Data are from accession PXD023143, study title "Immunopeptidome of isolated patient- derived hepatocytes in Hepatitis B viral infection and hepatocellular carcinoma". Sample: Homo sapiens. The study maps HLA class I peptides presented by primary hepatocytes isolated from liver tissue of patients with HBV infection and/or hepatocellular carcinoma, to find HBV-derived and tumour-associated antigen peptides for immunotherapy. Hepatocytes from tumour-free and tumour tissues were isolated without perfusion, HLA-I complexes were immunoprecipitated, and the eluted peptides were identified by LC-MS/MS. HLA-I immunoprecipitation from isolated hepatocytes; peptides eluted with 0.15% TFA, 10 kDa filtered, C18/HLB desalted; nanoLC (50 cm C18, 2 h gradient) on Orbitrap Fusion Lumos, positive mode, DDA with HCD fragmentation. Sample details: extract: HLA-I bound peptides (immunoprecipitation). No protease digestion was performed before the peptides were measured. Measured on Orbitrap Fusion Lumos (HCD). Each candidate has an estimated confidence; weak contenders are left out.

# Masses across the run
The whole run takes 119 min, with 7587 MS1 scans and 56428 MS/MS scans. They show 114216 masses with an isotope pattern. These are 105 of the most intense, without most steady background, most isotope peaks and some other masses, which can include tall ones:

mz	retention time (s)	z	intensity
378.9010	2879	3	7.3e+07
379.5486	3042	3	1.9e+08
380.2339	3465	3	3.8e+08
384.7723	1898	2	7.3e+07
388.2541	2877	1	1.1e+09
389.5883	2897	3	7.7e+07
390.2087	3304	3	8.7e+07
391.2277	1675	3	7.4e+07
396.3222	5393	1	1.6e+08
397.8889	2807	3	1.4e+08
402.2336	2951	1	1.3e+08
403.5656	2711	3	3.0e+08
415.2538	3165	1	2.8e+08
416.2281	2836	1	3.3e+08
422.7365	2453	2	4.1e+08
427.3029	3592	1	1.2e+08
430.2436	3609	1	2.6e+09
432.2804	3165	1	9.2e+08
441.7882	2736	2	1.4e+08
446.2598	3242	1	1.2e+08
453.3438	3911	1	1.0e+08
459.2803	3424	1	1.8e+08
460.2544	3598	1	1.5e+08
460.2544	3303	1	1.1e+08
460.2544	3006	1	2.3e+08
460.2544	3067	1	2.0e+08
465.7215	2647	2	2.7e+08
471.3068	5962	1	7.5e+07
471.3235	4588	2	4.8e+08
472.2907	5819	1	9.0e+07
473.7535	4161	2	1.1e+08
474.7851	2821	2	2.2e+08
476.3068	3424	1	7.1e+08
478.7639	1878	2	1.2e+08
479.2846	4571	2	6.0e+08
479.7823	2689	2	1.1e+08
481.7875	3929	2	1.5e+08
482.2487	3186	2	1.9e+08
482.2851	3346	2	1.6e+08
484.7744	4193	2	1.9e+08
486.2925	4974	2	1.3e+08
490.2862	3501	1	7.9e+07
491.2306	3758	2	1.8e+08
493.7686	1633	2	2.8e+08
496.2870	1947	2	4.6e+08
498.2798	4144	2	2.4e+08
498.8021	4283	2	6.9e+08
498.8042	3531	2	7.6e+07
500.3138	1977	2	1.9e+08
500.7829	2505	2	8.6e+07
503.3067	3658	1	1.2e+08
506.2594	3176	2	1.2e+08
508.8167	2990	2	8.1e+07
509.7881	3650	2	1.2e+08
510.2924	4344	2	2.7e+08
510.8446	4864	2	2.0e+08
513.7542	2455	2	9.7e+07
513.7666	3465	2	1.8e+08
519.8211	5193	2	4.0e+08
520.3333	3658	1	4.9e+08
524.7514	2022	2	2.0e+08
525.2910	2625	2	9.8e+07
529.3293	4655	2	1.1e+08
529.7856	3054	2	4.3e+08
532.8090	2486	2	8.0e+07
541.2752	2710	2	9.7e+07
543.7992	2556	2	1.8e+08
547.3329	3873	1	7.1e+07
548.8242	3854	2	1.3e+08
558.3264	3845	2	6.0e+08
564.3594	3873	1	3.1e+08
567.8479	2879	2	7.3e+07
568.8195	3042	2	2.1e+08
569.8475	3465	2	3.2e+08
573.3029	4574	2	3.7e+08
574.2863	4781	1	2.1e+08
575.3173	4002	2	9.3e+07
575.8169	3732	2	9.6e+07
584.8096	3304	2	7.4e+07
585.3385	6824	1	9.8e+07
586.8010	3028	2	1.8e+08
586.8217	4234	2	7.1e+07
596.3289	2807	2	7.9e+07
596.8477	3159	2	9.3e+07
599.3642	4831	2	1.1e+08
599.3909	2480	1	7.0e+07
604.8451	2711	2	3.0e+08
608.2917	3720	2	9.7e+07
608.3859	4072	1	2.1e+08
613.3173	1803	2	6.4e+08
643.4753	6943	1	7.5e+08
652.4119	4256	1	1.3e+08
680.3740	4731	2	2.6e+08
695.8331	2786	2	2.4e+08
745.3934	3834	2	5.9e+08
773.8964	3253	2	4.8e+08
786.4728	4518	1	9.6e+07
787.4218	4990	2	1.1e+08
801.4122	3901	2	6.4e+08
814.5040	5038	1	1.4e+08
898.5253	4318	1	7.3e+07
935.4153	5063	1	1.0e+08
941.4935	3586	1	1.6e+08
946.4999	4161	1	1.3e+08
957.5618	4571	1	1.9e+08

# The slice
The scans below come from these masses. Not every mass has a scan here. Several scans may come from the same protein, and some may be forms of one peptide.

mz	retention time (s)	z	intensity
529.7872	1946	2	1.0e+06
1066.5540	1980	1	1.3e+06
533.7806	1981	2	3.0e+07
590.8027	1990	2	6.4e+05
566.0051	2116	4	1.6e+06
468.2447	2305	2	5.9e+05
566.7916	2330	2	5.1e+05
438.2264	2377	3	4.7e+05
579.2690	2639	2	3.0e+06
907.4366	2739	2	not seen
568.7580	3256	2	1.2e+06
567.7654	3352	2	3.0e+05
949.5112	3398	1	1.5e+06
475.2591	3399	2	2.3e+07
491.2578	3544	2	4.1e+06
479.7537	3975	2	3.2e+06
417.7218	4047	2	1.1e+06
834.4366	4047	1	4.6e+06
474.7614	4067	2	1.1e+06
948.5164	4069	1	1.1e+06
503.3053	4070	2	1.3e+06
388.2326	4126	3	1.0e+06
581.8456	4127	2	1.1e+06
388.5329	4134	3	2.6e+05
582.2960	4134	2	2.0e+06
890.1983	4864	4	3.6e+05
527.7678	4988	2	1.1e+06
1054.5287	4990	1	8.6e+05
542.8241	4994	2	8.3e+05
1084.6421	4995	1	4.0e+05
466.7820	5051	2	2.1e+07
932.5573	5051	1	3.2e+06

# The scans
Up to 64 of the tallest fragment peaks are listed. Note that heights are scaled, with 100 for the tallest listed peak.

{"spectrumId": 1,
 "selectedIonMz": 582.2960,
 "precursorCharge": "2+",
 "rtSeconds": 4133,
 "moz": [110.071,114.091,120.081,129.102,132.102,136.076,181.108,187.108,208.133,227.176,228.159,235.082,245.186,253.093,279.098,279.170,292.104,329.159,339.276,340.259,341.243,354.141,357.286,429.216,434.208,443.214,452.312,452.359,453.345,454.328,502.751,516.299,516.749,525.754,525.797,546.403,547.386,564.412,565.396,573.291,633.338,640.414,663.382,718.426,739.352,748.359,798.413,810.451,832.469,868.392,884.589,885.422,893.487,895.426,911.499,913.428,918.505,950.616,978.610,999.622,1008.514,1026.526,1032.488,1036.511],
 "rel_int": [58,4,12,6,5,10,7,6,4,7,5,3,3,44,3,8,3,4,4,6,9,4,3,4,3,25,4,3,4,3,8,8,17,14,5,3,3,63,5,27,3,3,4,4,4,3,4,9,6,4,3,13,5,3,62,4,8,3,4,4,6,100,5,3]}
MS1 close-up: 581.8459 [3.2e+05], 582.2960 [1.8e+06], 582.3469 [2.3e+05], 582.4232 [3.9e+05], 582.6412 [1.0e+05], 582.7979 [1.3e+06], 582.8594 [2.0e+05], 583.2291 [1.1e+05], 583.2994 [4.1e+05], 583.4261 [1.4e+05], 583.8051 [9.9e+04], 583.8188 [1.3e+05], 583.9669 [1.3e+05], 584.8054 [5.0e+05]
Peptide call: HDTFRVEFL - high
Ions assigned:
| m/z | ion |
|---|---|
| 110.071 | immonium H |
| 114.091 | y(1)-H2O |
| 120.081 | immonium F |
| 132.102 | y(1) |
| 235.082 | b(2)-H2O |
| 253.093 | b(2) |
| 279.170 | y(2) |
| 329.159 | b(5)^2 |
| 354.141 | b(3) |
| 434.208 | b(7)-H2O^2 |
| 443.214 | b(7)^2 |
| 516.749 | b(8)^2 |
| 573.291 | parent-H2O^2 |
| 663.382 | y(5) |
| 739.352 | b(6)-NH3 |
| 810.451 | y(6) |
| 868.392 | b(7)-NH3 |
| 885.422 | b(7) |
| 893.487 | y(7)-H2O |
| 911.499 | y(7) |
| 1008.514 | y(8)-H2O |
| 1026.526 | y(8) |
| 1032.488 | b(8) |

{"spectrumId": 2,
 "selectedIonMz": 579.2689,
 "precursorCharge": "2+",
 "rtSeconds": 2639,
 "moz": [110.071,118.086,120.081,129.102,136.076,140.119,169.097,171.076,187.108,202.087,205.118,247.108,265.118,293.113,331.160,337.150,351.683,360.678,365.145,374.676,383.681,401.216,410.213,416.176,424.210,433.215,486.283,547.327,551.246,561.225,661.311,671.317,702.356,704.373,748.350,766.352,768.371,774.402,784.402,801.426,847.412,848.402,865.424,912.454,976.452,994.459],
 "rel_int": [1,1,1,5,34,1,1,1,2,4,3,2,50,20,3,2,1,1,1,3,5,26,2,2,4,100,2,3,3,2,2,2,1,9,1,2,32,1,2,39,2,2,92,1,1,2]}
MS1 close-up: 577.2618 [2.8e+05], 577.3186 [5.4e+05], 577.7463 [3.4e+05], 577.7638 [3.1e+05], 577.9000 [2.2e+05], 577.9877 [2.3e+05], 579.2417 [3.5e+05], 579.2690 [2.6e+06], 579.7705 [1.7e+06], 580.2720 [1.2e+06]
Peptide call: YEPPRYM(+15.99)SV - high
Ions assigned:
| m/z | ion |
|---|---|
| 118.086 | y(1) |
| 136.076 | immonium Y |
| 187.108 | y(2)-H2O |
| 205.118 | y(2) |
| 265.118 | a(2) |
| 293.113 | b(2) |
| 401.216 | y(7)-CH4SO^2 |
| 424.210 | y(7)-H2O^2 |
| 433.215 | y(7)^2 |
| 661.311 | int. PPRYM(+15.99) |
| 671.317 | y(5) |
| 704.373 | y(6)-CH4SO |
| 768.371 | y(6) |
| 801.426 | y(7)-CH4SO |
| 847.412 | y(7)-H2O |
| 848.402 | y(7)-NH3 |
| 865.424 | y(7) |
| 976.452 | y(8)-H2O |
| 994.459 | y(8) |

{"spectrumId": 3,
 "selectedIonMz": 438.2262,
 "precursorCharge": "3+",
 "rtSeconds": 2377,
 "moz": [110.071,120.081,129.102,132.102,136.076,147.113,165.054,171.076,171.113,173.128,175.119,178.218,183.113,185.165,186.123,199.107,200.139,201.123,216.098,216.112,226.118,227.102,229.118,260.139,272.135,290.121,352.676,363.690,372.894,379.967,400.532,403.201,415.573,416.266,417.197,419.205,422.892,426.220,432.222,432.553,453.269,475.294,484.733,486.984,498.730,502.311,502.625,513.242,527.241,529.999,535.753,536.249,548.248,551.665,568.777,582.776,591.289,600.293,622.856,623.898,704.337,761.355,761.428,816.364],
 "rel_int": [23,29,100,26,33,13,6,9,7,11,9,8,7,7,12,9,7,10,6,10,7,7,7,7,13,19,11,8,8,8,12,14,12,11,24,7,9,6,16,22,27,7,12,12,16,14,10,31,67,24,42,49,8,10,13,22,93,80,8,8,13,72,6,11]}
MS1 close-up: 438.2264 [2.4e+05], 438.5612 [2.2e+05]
Peptide call: RDFEREYGKL - high
Ions assigned:
| m/z | ion |
|---|---|
| 120.081 | immonium F |
| 132.102 | y(1) |
| 136.076 | immonium Y |
| 272.135 | b(2) |
| 352.676 | b(5)^2 |
| 417.197 | b(6)^2 |
| 419.205 | b(3) |
| 432.222 | parent-H2O^3 |
| 432.553 | parent-NH3^3 |
| 498.730 | b(7)^2 |
| 527.241 | b(8)^2 |
| 548.248 | b(4) |
| 582.776 | b(9)-NH3^2 |
| 591.289 | b(9)^2 |
| 816.364 | b(6)-NH3 |

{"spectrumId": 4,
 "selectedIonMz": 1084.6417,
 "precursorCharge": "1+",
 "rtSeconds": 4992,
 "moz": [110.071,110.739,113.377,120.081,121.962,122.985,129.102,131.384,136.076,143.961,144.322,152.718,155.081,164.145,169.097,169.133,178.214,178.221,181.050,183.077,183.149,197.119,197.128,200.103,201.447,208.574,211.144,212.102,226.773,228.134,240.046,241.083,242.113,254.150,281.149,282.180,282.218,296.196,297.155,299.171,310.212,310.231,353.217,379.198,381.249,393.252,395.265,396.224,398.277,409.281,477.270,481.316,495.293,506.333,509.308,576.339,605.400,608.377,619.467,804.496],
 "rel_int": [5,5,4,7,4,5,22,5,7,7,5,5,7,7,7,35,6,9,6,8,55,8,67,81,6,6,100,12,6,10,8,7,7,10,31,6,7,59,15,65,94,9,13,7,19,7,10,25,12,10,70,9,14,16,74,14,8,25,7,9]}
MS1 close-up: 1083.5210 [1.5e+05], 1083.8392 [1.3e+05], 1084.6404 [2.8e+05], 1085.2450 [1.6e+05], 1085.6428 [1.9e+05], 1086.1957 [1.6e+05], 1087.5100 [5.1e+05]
Peptide call: AQVPIVPVVY - high
Ions assigned:
| m/z | ion |
|---|---|
| 136.076 | immonium Y |
| 200.103 | b(2) |
| 281.149 | y(2) |
| 296.196 | int. VPV |
| 299.171 | b(3) |
| 310.212 | int. VPI |
| 395.265 | int. VPVV |
| 396.224 | b(4) |
| 409.281 | int. VPIV |
| 477.270 | y(4) |
| 481.316 | a(5) |
| 506.333 | int. PIVPV |
| 509.308 | b(5) |
| 576.339 | y(5) |
| 605.400 | int. PIVPVV |
| 608.377 | b(6) |
| 804.496 | b(8) |

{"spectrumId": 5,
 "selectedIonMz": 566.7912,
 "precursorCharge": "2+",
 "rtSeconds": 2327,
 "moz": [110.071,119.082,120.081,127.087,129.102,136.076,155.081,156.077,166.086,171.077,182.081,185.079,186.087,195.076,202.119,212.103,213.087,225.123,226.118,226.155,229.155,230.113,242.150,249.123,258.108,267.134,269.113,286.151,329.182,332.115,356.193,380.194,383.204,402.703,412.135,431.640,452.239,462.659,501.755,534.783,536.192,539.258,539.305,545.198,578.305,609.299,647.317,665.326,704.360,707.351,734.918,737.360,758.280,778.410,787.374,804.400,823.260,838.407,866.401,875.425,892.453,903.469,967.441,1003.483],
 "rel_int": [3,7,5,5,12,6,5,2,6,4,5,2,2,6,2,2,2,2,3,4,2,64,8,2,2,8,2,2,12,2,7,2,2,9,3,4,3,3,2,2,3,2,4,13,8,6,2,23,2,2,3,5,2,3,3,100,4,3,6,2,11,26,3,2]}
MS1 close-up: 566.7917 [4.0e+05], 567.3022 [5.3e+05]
Peptide call: TQVPEQRQF - high
Ions assigned:
| m/z | ion |
|---|---|
| 120.081 | immonium F |
| 166.086 | y(1) |
| 202.119 | a(2) |
| 212.103 | b(2)-H2O |
| 213.087 | b(2)-NH3 |
| 230.113 | b(2) |
| 258.108 | int. EQ |
| 329.182 | b(3) |
| 402.703 | y(6)^2 |
| 452.239 | y(7)^2 |
| 578.305 | y(4) |
| 665.326 | b(6)-H2O |
| 707.351 | y(5) |
| 787.374 | y(6)-NH3 |
| 804.400 | y(6) |
| 903.469 | y(7) |

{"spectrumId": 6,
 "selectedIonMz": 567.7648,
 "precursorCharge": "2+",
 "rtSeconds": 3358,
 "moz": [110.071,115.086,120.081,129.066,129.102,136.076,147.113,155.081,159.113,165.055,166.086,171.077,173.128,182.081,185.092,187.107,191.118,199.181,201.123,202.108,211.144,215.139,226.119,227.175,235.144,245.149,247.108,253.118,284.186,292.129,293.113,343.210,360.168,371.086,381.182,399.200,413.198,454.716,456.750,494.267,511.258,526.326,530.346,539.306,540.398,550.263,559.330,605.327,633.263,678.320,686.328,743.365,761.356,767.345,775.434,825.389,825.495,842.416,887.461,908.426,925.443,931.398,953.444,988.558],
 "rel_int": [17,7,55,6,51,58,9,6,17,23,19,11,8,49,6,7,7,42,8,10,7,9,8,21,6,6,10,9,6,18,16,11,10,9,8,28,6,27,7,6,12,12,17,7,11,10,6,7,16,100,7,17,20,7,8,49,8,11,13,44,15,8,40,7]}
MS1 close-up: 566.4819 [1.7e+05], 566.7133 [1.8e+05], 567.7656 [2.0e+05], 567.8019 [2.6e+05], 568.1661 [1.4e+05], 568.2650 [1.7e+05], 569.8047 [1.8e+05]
Peptide call: SVRYGDFQY - high
Ions assigned:
| m/z | ion |
|---|---|
| 120.081 | immonium F |
| 136.076 | immonium Y |
| 159.113 | a(2) |
| 182.081 | y(1) |
| 187.107 | b(2) |
| 292.129 | y(2)-H2O |
| 293.113 | y(2)-NH3 |
| 343.210 | b(3) |
| 413.198 | b(7)^2 |
| 678.320 | b(6) |
| 825.389 | b(7) |
| 931.398 | y(7)-NH3 |
| 953.444 | b(8) |

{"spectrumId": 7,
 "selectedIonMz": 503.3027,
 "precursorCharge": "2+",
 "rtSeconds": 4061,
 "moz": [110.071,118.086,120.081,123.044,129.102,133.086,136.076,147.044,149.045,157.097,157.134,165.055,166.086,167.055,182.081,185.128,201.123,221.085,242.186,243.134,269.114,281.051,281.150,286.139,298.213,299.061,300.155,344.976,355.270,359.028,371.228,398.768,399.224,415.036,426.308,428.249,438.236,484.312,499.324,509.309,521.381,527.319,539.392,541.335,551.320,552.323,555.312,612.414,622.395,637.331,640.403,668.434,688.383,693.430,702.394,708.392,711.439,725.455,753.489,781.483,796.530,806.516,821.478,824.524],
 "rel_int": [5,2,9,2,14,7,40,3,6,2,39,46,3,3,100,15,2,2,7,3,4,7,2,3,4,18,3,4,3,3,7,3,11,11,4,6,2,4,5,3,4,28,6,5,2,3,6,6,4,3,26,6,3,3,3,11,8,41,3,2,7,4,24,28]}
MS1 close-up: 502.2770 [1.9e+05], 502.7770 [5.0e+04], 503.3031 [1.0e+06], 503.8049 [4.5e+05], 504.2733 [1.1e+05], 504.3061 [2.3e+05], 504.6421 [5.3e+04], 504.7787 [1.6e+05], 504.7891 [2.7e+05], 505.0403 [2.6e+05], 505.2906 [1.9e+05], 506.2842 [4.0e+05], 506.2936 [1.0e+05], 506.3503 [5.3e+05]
Peptide call: ALLKIEGVY - high
Ions assigned:
| m/z | ion |
|---|---|
| 129.102 | int. GV-CO |
| 136.076 | immonium Y |
| 157.097 | int. GV |
| 157.134 | a(2) |
| 182.081 | y(1) |
| 185.128 | b(2) |
| 242.186 | int. LK |
| 243.134 | int. IE |
| 281.150 | y(2) |
| 286.139 | int. EGV |
| 298.213 | b(3) |
| 300.155 | int. IEG |
| 355.270 | int. LLK |
| 371.228 | int. KIE |
| 399.224 | int. IEGV |
| 426.308 | b(4) |
| 428.249 | int. KIEG |
| 484.312 | int. LKIE |
| 521.381 | b(5)-H2O |
| 539.392 | b(5) |
| 668.434 | b(6) |
| 708.392 | y(6) |
| 725.455 | b(7) |
| 796.530 | a(8) |
| 806.516 | b(8)-H2O |
| 821.478 | y(7) |
| 824.524 | b(8) |

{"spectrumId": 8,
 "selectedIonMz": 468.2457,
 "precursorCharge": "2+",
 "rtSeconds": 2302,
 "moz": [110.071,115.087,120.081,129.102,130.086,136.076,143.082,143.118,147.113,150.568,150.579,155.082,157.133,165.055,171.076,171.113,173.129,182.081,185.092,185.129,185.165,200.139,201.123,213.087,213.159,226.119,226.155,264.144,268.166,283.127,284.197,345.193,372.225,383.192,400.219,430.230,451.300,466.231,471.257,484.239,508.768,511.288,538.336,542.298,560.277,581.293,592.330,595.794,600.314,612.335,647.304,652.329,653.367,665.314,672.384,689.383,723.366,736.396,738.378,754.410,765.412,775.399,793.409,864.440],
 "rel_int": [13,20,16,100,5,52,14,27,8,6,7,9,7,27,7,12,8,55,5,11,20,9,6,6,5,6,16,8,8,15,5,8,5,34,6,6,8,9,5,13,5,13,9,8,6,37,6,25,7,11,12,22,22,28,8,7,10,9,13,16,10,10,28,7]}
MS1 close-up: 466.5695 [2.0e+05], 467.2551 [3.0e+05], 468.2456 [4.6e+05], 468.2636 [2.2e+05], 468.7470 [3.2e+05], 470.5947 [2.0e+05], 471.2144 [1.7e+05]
Peptide call: AAKPGLDTY - high
Ions assigned:
| m/z | ion |
|---|---|
| 115.087 | a(2) |
| 136.076 | immonium Y |
| 143.082 | b(2) |
| 182.081 | y(1) |
| 268.166 | int. PGL |
| 283.127 | y(2) |
| 383.192 | int. PGLD |
| 484.239 | int. PGLDT |
| 538.336 | b(6) |
| 647.304 | y(6)-H2O |
| 653.367 | b(7) |
| 665.314 | y(6) |
| 736.396 | b(8)-H2O |
| 754.410 | b(8) |
| 775.399 | y(7)-H2O |
| 793.409 | y(7) |
| 864.440 | y(8) |

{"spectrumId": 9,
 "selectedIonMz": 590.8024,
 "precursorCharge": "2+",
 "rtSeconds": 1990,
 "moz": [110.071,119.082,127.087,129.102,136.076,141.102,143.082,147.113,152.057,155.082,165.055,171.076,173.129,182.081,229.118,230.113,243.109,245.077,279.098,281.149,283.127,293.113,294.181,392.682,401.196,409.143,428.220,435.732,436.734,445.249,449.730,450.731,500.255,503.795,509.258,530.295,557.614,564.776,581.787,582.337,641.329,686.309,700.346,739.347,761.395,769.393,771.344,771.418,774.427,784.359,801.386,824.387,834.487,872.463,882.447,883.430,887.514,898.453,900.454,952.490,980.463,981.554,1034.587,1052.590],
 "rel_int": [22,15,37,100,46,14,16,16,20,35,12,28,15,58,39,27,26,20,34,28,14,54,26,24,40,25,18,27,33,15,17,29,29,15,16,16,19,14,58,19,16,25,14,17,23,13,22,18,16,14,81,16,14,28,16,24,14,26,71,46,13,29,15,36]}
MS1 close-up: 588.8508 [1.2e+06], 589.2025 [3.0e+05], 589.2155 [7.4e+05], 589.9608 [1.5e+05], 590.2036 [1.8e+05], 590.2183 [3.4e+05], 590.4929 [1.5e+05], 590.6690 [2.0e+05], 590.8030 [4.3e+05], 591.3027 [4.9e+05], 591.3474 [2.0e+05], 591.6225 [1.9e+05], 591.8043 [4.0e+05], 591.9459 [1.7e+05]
Peptide call: NQQKSTNVVY - fairly high
Ions assigned:
| m/z | ion |
|---|---|
| 136.076 | immonium Y |
| 182.081 | y(1) |
| 243.109 | b(2) |
| 281.149 | y(2) |
| 392.682 | b(7)-NH3^2 |
| 401.196 | b(7)^2 |
| 450.731 | b(8)^2 |
| 784.359 | b(7)-NH3 |
| 801.386 | b(7) |
| 872.463 | a(8) |
| 882.447 | b(8)-H2O |
| 883.430 | b(8)-NH3 |
| 900.454 | b(8) |

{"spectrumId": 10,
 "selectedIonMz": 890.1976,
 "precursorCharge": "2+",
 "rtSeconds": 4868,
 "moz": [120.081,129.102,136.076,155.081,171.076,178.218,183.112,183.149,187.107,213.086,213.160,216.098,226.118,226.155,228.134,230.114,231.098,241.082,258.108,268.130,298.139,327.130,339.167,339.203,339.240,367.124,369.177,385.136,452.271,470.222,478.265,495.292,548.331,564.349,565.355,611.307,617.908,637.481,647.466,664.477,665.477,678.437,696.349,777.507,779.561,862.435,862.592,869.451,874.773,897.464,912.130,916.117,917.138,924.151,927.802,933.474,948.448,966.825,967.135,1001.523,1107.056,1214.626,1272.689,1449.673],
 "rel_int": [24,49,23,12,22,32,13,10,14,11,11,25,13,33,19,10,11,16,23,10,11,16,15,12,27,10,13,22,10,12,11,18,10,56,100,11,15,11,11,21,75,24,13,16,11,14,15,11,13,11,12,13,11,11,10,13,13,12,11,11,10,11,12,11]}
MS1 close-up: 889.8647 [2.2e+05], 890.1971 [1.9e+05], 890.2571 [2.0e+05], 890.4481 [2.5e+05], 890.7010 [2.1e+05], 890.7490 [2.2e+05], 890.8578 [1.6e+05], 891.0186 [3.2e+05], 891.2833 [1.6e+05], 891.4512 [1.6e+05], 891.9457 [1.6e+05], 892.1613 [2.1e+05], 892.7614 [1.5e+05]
Peptide call: no confident match

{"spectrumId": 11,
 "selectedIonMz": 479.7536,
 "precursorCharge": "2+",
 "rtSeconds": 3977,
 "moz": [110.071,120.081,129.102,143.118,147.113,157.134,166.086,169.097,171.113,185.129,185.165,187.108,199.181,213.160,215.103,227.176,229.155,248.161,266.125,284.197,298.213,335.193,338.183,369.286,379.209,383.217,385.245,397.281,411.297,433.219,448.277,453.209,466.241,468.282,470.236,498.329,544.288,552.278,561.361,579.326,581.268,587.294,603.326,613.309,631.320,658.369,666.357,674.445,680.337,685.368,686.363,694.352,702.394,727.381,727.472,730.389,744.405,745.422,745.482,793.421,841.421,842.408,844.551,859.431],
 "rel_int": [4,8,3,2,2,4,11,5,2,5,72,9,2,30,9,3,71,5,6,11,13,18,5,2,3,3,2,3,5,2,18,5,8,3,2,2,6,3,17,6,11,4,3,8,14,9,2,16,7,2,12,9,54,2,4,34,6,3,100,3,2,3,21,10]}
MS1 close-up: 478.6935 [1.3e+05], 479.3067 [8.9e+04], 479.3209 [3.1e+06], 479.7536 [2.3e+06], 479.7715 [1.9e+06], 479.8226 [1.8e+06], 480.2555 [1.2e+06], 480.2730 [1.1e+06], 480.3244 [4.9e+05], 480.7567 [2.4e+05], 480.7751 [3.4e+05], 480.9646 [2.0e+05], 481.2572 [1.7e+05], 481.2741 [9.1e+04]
Peptide call: VDSLHQLF - fairly high
Ions assigned:
| m/z | ion |
|---|---|
| 110.071 | immonium H |
| 120.081 | immonium F |
| 166.086 | y(1) |
| 187.108 | a(2) |
| 215.103 | b(2) |
| 544.288 | y(4) |
| 552.278 | b(5) |
| 680.337 | b(6) |
| 727.381 | y(6)-NH3 |
| 744.405 | y(6) |
| 793.421 | b(7) |
| 841.421 | y(7)-H2O |
| 842.408 | y(7)-NH3 |
| 859.431 | y(7) |

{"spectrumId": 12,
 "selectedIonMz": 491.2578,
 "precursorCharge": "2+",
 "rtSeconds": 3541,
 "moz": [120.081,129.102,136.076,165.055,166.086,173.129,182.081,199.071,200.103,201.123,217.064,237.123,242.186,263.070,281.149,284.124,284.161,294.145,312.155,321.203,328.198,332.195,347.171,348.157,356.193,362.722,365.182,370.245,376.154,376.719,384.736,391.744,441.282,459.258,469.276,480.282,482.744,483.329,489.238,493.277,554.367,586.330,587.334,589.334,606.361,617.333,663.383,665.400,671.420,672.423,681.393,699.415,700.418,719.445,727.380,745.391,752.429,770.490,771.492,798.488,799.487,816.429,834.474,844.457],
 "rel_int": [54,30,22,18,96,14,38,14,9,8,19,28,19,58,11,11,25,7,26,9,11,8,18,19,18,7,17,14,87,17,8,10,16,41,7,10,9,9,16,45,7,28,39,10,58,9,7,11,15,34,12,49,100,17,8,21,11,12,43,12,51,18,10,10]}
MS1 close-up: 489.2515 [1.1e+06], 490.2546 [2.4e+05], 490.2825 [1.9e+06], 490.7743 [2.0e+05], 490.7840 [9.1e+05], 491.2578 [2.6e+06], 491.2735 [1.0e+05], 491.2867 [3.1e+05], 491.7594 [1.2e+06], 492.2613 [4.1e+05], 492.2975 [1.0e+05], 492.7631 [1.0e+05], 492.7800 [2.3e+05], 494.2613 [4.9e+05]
Peptide call: M(+15.99)DILKQAF - high
Ions assigned:
| m/z | ion |
|---|---|
| 120.081 | immonium F |
| 166.086 | y(1) |
| 199.071 | b(2)-CH4SO |
| 237.123 | y(2) |
| 263.070 | b(2) |
| 312.155 | b(3)-CH4SO |
| 328.198 | int. KQA |
| 347.171 | y(3)-H2O |
| 348.157 | a(3) |
| 365.182 | y(3) |
| 370.245 | int. LKQ |
| 376.154 | b(3) |
| 441.282 | int. LKQA |
| 459.258 | parent-CH4SO^2 |
| 482.744 | parent-NH3^2 |
| 483.329 | int. ILKQ |
| 489.238 | b(4) |
| 493.277 | y(4) |
| 589.334 | y(5)-NH3 |
| 606.361 | y(5) |
| 617.333 | b(5) |
| 681.393 | b(6)-CH4SO |
| 719.445 | y(6) |
| 727.380 | b(6)-H2O |
| 745.391 | b(6) |
| 752.429 | b(7)-CH4SO |
| 816.429 | b(7) |
| 834.474 | y(7) |

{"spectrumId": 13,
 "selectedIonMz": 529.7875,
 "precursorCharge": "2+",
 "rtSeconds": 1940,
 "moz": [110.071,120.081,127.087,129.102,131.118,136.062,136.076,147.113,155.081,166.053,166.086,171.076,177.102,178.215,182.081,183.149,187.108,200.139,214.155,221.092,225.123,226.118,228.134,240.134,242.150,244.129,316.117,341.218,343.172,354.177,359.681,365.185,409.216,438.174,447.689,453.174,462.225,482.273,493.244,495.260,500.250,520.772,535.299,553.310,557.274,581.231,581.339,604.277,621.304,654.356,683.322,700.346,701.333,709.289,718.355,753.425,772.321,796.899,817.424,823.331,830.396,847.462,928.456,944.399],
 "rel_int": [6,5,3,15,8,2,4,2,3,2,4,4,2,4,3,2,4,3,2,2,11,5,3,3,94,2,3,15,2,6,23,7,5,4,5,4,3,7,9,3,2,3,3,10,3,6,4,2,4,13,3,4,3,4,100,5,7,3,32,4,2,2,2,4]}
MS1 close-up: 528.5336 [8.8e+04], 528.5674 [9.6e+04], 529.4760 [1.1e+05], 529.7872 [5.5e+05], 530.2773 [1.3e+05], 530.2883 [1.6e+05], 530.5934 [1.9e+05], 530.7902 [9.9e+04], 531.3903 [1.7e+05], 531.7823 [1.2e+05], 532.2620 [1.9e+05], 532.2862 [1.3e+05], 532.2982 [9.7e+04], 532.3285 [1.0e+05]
Peptide call: IQVPQQKAM(+15.99) - high
Ions assigned:
| m/z | ion |
|---|---|
| 166.053 | y(1) |
| 200.139 | int. KA |
| 214.155 | a(2) |
| 225.123 | b(2)-NH3 |
| 226.118 | int. PQ |
| 228.134 | int. QV |
| 242.150 | b(2) |
| 341.218 | b(3) |
| 354.177 | int. PQQ |
| 359.681 | y(6)^2 |
| 365.185 | y(3) |
| 409.216 | y(7)^2 |
| 482.273 | int. PQQK |
| 493.244 | y(4) |
| 553.310 | int. PQQKA |
| 604.277 | y(5)-NH3 |
| 621.304 | y(5) |
| 654.356 | y(6)-CH4SO |
| 701.333 | y(6)-NH3 |
| 718.355 | y(6) |
| 753.425 | y(7)-CH4SO |
| 817.424 | y(7) |
| 928.456 | y(8)-NH3 |
Likely interfering peptide: HDEAQQNAF (2+), giving y(1) 166.086, b(4) 453.174, b(5) 581.231, b(6) 709.289, b(7) 823.331

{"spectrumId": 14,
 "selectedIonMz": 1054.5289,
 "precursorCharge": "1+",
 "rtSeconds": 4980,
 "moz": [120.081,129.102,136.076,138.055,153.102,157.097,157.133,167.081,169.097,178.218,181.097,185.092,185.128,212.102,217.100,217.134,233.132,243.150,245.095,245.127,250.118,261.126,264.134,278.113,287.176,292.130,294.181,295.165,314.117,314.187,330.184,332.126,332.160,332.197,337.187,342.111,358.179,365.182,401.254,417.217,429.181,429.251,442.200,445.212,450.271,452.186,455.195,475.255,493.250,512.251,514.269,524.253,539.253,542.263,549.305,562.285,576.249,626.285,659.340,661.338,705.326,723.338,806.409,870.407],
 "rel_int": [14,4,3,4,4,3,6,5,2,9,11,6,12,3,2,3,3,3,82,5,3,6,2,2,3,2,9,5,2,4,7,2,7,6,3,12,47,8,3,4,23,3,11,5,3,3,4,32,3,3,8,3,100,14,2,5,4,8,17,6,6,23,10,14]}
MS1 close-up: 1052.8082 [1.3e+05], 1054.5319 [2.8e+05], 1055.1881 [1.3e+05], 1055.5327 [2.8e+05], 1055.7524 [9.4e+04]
Peptide call: AIFPSPM(+15.99)LY - high
Ions assigned:
| m/z | ion |
|---|---|
| 120.081 | immonium F |
| 136.076 | immonium Y |
| 157.133 | a(2) |
| 185.128 | b(2) |
| 295.165 | y(2) |
| 314.117 | int. SPM(+15.99)-H2O |
| 332.126 | int. SPM(+15.99) |
| 332.160 | int. FPS |
| 332.197 | b(3) |
| 358.179 | int. PM(+15.99)L |
| 401.254 | a(4) |
| 429.181 | int. PSPM(+15.99) |
| 429.251 | b(4) |
| 442.200 | y(3) |
| 445.212 | int. SPM(+15.99)L |
| 475.255 | y(4)-CH4SO |
| 539.253 | y(4) |
| 542.263 | int. PSPM(+15.99)L |
| 562.285 | y(5)-CH4SO |
| 626.285 | y(5) |
| 659.340 | y(6)-CH4SO |
| 705.326 | y(6)-H2O |
| 723.338 | y(6) |
| 806.409 | y(7)-CH4SO |
| 870.407 | y(7) |

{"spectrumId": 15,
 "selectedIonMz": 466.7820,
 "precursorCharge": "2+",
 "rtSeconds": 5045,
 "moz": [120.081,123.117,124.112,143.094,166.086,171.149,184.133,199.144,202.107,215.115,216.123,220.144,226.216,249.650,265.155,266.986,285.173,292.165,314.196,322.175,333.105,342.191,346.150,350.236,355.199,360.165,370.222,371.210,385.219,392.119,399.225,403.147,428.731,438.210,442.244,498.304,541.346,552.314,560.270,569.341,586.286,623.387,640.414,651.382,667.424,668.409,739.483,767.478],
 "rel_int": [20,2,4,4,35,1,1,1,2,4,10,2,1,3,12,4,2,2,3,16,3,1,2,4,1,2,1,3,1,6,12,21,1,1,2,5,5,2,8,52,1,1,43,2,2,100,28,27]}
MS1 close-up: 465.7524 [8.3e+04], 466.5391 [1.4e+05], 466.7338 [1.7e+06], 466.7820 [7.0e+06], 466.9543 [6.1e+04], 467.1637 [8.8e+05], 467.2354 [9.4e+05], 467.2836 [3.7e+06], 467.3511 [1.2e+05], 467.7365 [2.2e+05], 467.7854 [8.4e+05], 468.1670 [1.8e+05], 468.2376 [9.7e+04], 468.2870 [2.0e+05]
Peptide call: RDLLAVVF - high
Ions assigned:
| m/z | ion |
|---|---|
| 120.081 | immonium F |
| 166.086 | y(1) |
| 171.149 | int. VV-CO |
| 199.144 | int. VV |
| 265.155 | y(2) |
| 285.173 | b(5)^2 |
| 385.219 | b(3) |
| 498.304 | b(4) |
| 541.346 | a(5) |
| 552.314 | b(5)-NH3 |
| 569.341 | b(5) |
| 640.414 | a(6) |
| 651.382 | b(6)-NH3 |
| 668.409 | b(6) |
| 739.483 | a(7) |
| 767.478 | b(7) |

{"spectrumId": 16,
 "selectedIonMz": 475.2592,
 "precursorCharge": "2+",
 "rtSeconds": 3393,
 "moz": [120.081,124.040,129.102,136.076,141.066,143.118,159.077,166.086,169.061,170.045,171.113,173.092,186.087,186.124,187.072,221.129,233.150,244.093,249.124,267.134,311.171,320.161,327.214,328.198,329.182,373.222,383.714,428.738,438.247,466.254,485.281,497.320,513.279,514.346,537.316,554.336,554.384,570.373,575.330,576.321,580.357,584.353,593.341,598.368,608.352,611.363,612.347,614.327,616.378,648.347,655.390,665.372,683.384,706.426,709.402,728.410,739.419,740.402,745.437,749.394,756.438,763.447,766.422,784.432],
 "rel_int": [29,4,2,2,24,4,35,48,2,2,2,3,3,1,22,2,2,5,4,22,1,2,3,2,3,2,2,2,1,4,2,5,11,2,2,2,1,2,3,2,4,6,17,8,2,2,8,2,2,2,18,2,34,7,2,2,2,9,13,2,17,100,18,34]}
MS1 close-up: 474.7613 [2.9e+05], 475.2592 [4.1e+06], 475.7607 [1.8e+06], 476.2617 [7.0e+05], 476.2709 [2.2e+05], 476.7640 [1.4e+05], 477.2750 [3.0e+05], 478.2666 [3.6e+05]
Peptide call: GEGIRVATF - high
Ions assigned:
| m/z | ion |
|---|---|
| 120.081 | immonium F |
| 143.118 | int. GI-CO |
| 159.077 | a(2) |
| 166.086 | y(1) |
| 169.061 | b(2)-H2O |
| 171.113 | int. GI |
| 173.092 | int. AT |
| 187.072 | b(2) |
| 244.093 | b(3) |
| 249.124 | y(2)-H2O |
| 267.134 | y(2) |
| 320.161 | y(3)-H2O |
| 327.214 | int. GIR |
| 373.222 | y(7)-H2O^2 |
| 383.714 | b(8)-H2O^2 |
| 466.254 | parent-H2O^2 |
| 485.281 | a(5) |
| 513.279 | b(5) |
| 575.330 | y(5)-H2O |
| 584.353 | a(6) |
| 593.341 | y(5) |
| 612.347 | b(6) |
| 655.390 | a(7) |
| 665.372 | b(7)-H2O |
| 683.384 | b(7) |
| 706.426 | y(6) |
| 745.437 | y(7)-H2O |
| 756.438 | a(8) |
| 763.447 | y(7) |
| 766.422 | b(8)-H2O |
| 784.432 | b(8) |

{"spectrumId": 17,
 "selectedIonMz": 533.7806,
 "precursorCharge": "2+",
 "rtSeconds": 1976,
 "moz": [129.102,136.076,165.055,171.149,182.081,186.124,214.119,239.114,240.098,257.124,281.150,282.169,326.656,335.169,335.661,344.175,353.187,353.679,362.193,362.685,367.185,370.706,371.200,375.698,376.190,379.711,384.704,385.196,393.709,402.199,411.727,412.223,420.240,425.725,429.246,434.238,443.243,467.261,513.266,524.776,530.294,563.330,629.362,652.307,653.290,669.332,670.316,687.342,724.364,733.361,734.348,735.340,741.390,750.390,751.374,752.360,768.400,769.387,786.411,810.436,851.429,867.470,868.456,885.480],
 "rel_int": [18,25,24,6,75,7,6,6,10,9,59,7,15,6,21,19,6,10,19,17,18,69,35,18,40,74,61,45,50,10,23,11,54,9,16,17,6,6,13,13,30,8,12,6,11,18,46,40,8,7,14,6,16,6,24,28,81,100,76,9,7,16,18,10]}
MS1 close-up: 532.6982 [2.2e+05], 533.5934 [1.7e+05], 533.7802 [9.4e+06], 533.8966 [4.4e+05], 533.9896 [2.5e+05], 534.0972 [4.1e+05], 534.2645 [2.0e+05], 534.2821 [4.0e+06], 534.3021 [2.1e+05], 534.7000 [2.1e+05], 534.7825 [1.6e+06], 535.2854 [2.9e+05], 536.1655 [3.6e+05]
Relative to scan 9, this peptide measures about 114.04 Da lighter. Recurring here: scan 9's y(1) and y(2). Shifted by that mass, divided by the ion's charge: scan 9's b(7) to 687.342 (b(6) here), b(7)^2 to 344.175 (b(6)^2 here), b(8) to 786.411 (b(7) here), b(8)^2 to 393.709 (b(7)^2 here).
Peptide call: QQKSTNVVY - high
Ions assigned:
| m/z | ion |
|---|---|
| 136.076 | immonium Y |
| 182.081 | y(1) |
| 186.124 | int. NV-CO |
| 214.119 | int. NV |
| 239.114 | b(2)-H2O |
| 240.098 | b(2)-NH3 |
| 257.124 | b(2) |
| 281.150 | y(2) |
| 335.169 | b(6)-H2O^2 |
| 335.661 | b(6)-NH3^2 |
| 344.175 | b(6)^2 |
| 384.704 | b(7)-H2O^2 |
| 385.196 | b(7)-NH3^2 |
| 393.709 | b(7)^2 |
| 402.199 | int. STNV |
| 434.238 | b(8)-H2O^2 |
| 443.243 | b(8)^2 |
| 524.776 | parent-H2O^2 |
| 669.332 | b(6)-H2O |
| 670.316 | b(6)-NH3 |
| 687.342 | b(6) |
| 768.400 | b(7)-H2O |
| 769.387 | b(7)-NH3 |
| 786.411 | b(7) |
| 810.436 | y(7) |
| 867.470 | b(8)-H2O |
| 868.456 | b(8)-NH3 |
| 885.480 | b(8) |

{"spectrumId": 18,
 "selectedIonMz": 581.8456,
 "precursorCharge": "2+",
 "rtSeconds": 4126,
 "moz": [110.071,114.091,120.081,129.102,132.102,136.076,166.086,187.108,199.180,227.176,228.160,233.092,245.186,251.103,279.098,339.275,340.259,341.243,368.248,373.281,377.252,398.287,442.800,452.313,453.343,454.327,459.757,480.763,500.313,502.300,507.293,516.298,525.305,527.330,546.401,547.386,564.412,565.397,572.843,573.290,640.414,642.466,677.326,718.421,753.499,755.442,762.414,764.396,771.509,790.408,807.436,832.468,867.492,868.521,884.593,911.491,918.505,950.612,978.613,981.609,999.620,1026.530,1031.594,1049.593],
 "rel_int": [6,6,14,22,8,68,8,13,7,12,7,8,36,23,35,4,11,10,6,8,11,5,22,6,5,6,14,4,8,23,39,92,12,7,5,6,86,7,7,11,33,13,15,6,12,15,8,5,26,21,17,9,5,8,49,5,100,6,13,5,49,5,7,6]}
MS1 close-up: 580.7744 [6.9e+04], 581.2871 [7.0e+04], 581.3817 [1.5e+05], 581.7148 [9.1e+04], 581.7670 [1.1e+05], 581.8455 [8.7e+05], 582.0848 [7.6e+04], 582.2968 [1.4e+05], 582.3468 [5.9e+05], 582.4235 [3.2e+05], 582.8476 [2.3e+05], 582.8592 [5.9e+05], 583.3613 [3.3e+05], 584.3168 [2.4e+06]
Peptide call: YDLERIKLL - high
Ions assigned:
| m/z | ion |
|---|---|
| 114.091 | y(1)-H2O |
| 132.102 | y(1) |
| 136.076 | immonium Y |
| 227.176 | y(2)-H2O |
| 245.186 | y(2) |
| 251.103 | a(2) |
| 279.098 | b(2) |
| 373.281 | y(3) |
| 377.252 | y(6)-H2O^2 |
| 398.287 | int. RIK |
| 442.800 | y(7)^2 |
| 459.757 | b(7)^2 |
| 500.313 | y(8)^2 |
| 507.293 | b(8)-H2O^2 |
| 516.298 | b(8)^2 |
| 527.330 | int. ERIK |
| 572.843 | parent-H2O^2 |
| 642.466 | y(5) |
| 677.326 | b(5) |
| 753.499 | y(6)-H2O |
| 762.414 | a(6) |
| 771.509 | y(6) |
| 790.408 | b(6) |
| 884.593 | y(7) |
| 918.505 | b(7) |
| 981.609 | y(8)-H2O |
| 999.620 | y(8) |
| 1031.594 | b(8) |

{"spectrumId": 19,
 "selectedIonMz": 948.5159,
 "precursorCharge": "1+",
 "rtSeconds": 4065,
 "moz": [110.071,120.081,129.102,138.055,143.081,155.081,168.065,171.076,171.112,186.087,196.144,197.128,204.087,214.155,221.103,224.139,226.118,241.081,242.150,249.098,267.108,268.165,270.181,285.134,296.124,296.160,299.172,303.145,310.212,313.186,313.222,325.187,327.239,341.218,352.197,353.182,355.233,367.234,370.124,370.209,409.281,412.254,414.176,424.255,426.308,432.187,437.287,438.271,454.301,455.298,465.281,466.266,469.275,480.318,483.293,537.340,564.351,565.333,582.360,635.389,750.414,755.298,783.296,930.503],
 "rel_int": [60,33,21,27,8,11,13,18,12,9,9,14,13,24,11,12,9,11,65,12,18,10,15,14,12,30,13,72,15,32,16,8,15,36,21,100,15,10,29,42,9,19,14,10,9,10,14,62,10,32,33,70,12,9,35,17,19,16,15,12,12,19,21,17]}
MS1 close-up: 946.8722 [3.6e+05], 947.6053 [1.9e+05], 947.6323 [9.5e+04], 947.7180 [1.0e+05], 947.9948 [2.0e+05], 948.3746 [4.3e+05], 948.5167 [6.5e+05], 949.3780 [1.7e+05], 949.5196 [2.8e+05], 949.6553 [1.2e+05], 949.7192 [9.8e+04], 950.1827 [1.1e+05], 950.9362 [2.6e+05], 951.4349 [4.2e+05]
Peptide call: QLAGLVANY - high
Ions assigned:
| m/z | ion |
|---|---|
| 214.155 | a(2) |
| 242.150 | b(2) |
| 270.181 | int. GLV |
| 296.124 | y(2) |
| 313.186 | b(3) |
| 341.218 | int. AGLV |
| 352.197 | b(4)-H2O |
| 353.182 | b(4)-NH3 |
| 355.233 | int. LAGL |
| 370.209 | b(4) |
| 455.298 | a(5) |
| 465.281 | b(5)-H2O |
| 466.266 | b(5)-NH3 |
| 483.293 | b(5) |
| 564.351 | b(6)-H2O |
| 565.333 | b(6)-NH3 |
| 582.360 | b(6) |
| 635.389 | b(7)-H2O |
| 750.414 | b(8)-NH3 |
| 930.503 | parent-H2O |

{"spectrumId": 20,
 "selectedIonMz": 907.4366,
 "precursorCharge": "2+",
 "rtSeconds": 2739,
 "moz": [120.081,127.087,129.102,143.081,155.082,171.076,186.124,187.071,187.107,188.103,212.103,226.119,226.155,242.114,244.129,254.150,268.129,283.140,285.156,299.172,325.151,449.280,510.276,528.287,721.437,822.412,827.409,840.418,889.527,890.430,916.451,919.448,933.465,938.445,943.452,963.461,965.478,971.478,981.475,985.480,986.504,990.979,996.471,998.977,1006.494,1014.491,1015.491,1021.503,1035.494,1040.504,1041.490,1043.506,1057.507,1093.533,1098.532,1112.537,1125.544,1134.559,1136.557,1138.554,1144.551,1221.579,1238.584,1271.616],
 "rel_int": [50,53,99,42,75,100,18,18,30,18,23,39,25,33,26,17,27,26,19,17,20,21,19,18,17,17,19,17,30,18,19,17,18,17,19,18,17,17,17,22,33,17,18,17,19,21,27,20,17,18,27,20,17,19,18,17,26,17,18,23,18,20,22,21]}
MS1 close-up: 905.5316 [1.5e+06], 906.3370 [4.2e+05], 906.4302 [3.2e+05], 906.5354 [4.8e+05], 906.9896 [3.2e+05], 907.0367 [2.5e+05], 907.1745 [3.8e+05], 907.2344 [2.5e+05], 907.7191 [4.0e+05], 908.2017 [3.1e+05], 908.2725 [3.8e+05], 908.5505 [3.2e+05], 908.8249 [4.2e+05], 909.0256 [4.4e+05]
Peptide call: none found

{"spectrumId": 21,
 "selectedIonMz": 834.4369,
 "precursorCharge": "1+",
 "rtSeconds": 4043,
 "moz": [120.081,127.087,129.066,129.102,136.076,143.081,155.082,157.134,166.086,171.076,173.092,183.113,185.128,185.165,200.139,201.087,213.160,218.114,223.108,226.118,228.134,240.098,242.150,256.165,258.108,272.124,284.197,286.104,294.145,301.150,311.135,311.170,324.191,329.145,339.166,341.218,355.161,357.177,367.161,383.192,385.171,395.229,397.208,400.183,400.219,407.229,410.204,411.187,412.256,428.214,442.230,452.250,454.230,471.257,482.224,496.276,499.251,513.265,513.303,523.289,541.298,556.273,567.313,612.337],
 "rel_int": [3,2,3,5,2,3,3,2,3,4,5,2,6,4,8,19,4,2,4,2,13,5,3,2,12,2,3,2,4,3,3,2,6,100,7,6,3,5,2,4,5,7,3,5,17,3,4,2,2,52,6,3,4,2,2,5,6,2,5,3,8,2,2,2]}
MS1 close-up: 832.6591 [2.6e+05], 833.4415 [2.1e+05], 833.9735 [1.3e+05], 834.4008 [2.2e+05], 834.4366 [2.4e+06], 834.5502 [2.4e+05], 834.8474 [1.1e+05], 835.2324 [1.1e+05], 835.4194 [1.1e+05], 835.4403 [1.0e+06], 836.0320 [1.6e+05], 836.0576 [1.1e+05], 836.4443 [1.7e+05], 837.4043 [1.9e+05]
Peptide call: AEQVIAGF - high
Ions assigned:
| m/z | ion |
|---|---|
| 120.081 | immonium F |
| 129.066 | int. AG |
| 157.134 | int. IA-CO |
| 166.086 | y(1) |
| 173.092 | a(2) |
| 185.128 | int. IA |
| 185.165 | int. VI-CO |
| 200.139 | int. QV-CO |
| 201.087 | b(2) |
| 213.160 | int. VI |
| 223.108 | y(2) |
| 228.134 | int. QV |
| 240.098 | int. EQ-H2O |
| 242.150 | int. IAG |
| 258.108 | int. EQ |
| 284.197 | int. VIA |
| 294.145 | y(3) |
| 301.150 | a(3) |
| 329.145 | b(3) |
| 339.166 | int. EQV-H2O |
| 341.218 | int. QVI |
| 357.177 | int. EQV |
| 400.219 | a(4) |
| 407.229 | y(4) |
| 410.204 | b(4)-H2O |
| 411.187 | b(4)-NH3 |
| 412.256 | int. QVIA |
| 428.214 | b(4) |
| 513.303 | a(5) |
| 523.289 | b(5)-H2O |
| 541.298 | b(5) |
| 612.337 | b(6) |

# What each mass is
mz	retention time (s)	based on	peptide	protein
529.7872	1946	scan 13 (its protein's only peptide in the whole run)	IQVPQQKAM(+15.99)	POLDIP3 (rests on one peptide)
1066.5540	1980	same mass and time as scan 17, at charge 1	QQKSTNVVY	PAPSS2
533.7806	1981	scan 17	QQKSTNVVY	PAPSS2
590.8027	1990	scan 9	NQQKSTNVVY	PAPSS2
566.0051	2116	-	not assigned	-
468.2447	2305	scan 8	AAKPGLDTY	NAGLU
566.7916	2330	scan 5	TQVPEQRQF	UBR2
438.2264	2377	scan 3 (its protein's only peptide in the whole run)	RDFEREYGKL	BIN3 (rests on one peptide)
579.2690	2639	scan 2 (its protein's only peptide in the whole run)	YEPPRYM(+15.99)SV	DPH5 (rests on one peptide)
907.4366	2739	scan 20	not assigned	-
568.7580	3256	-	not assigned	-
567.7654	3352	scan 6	SVRYGDFQY	UBR2
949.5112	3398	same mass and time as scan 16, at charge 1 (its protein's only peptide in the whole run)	GEGIRVATF	GLYATL1 (rests on one peptide)
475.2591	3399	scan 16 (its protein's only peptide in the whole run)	GEGIRVATF	GLYATL1 (rests on one peptide)
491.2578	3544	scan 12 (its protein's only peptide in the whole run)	M(+15.99)DILKQAF	CC2D1A (rests on one peptide)
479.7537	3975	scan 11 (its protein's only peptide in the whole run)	VDSLHQLF	GDAP2 (rests on one peptide)
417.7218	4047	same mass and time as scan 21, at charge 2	AEQVIAGF	PFDN2
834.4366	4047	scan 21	AEQVIAGF	PFDN2
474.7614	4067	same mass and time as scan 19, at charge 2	QLAGLVANY	NAGLU
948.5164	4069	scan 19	QLAGLVANY	NAGLU
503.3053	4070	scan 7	ALLKIEGVY	RPL35A
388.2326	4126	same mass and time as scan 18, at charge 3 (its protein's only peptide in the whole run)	YDLERIKLL	MIB1 (rests on one peptide)
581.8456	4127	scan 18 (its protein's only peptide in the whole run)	YDLERIKLL	MIB1 (rests on one peptide)
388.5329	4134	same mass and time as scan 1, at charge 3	HDTFRVEFL	KDELR2 (or a close relative)
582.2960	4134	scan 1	HDTFRVEFL	KDELR2 (or a close relative)
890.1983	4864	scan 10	not assigned	-
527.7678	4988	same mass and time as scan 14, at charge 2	AIFPSPM(+15.99)LY	PAPSS2
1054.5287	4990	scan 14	AIFPSPM(+15.99)LY	PAPSS2
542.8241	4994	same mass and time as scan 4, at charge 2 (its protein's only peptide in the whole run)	AQVPIVPVVY	AGPAT2 (rests on one peptide)
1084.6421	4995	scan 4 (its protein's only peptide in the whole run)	AQVPIVPVVY	AGPAT2 (rests on one peptide)
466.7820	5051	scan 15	RDLLAVVF	XRCC6
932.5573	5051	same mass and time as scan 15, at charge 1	RDLLAVVF	XRCC6

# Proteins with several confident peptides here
- Scans 5 and 6: 2 peptides of E3 ubiquitin-protein ligase UBR2 (UBR2, Q8IWV8). These scans cover residues 271-279 and 1097-1105 of its 1755 residues.
- Scans 8 and 19: 2 peptides of Alpha-N-acetylglucosaminidase (NAGLU, P54802). These scans cover residues 57-65 and 662-670 of its 743 residues.
- Scans 9, 14 and 17: 3 peptides of Bifunctional 3'-phosphoadenosine 5'-phosphosulfate synthase 2 (PAPSS2, O95340). These scans cover residues 11-20 and 479-487 of its 614 residues.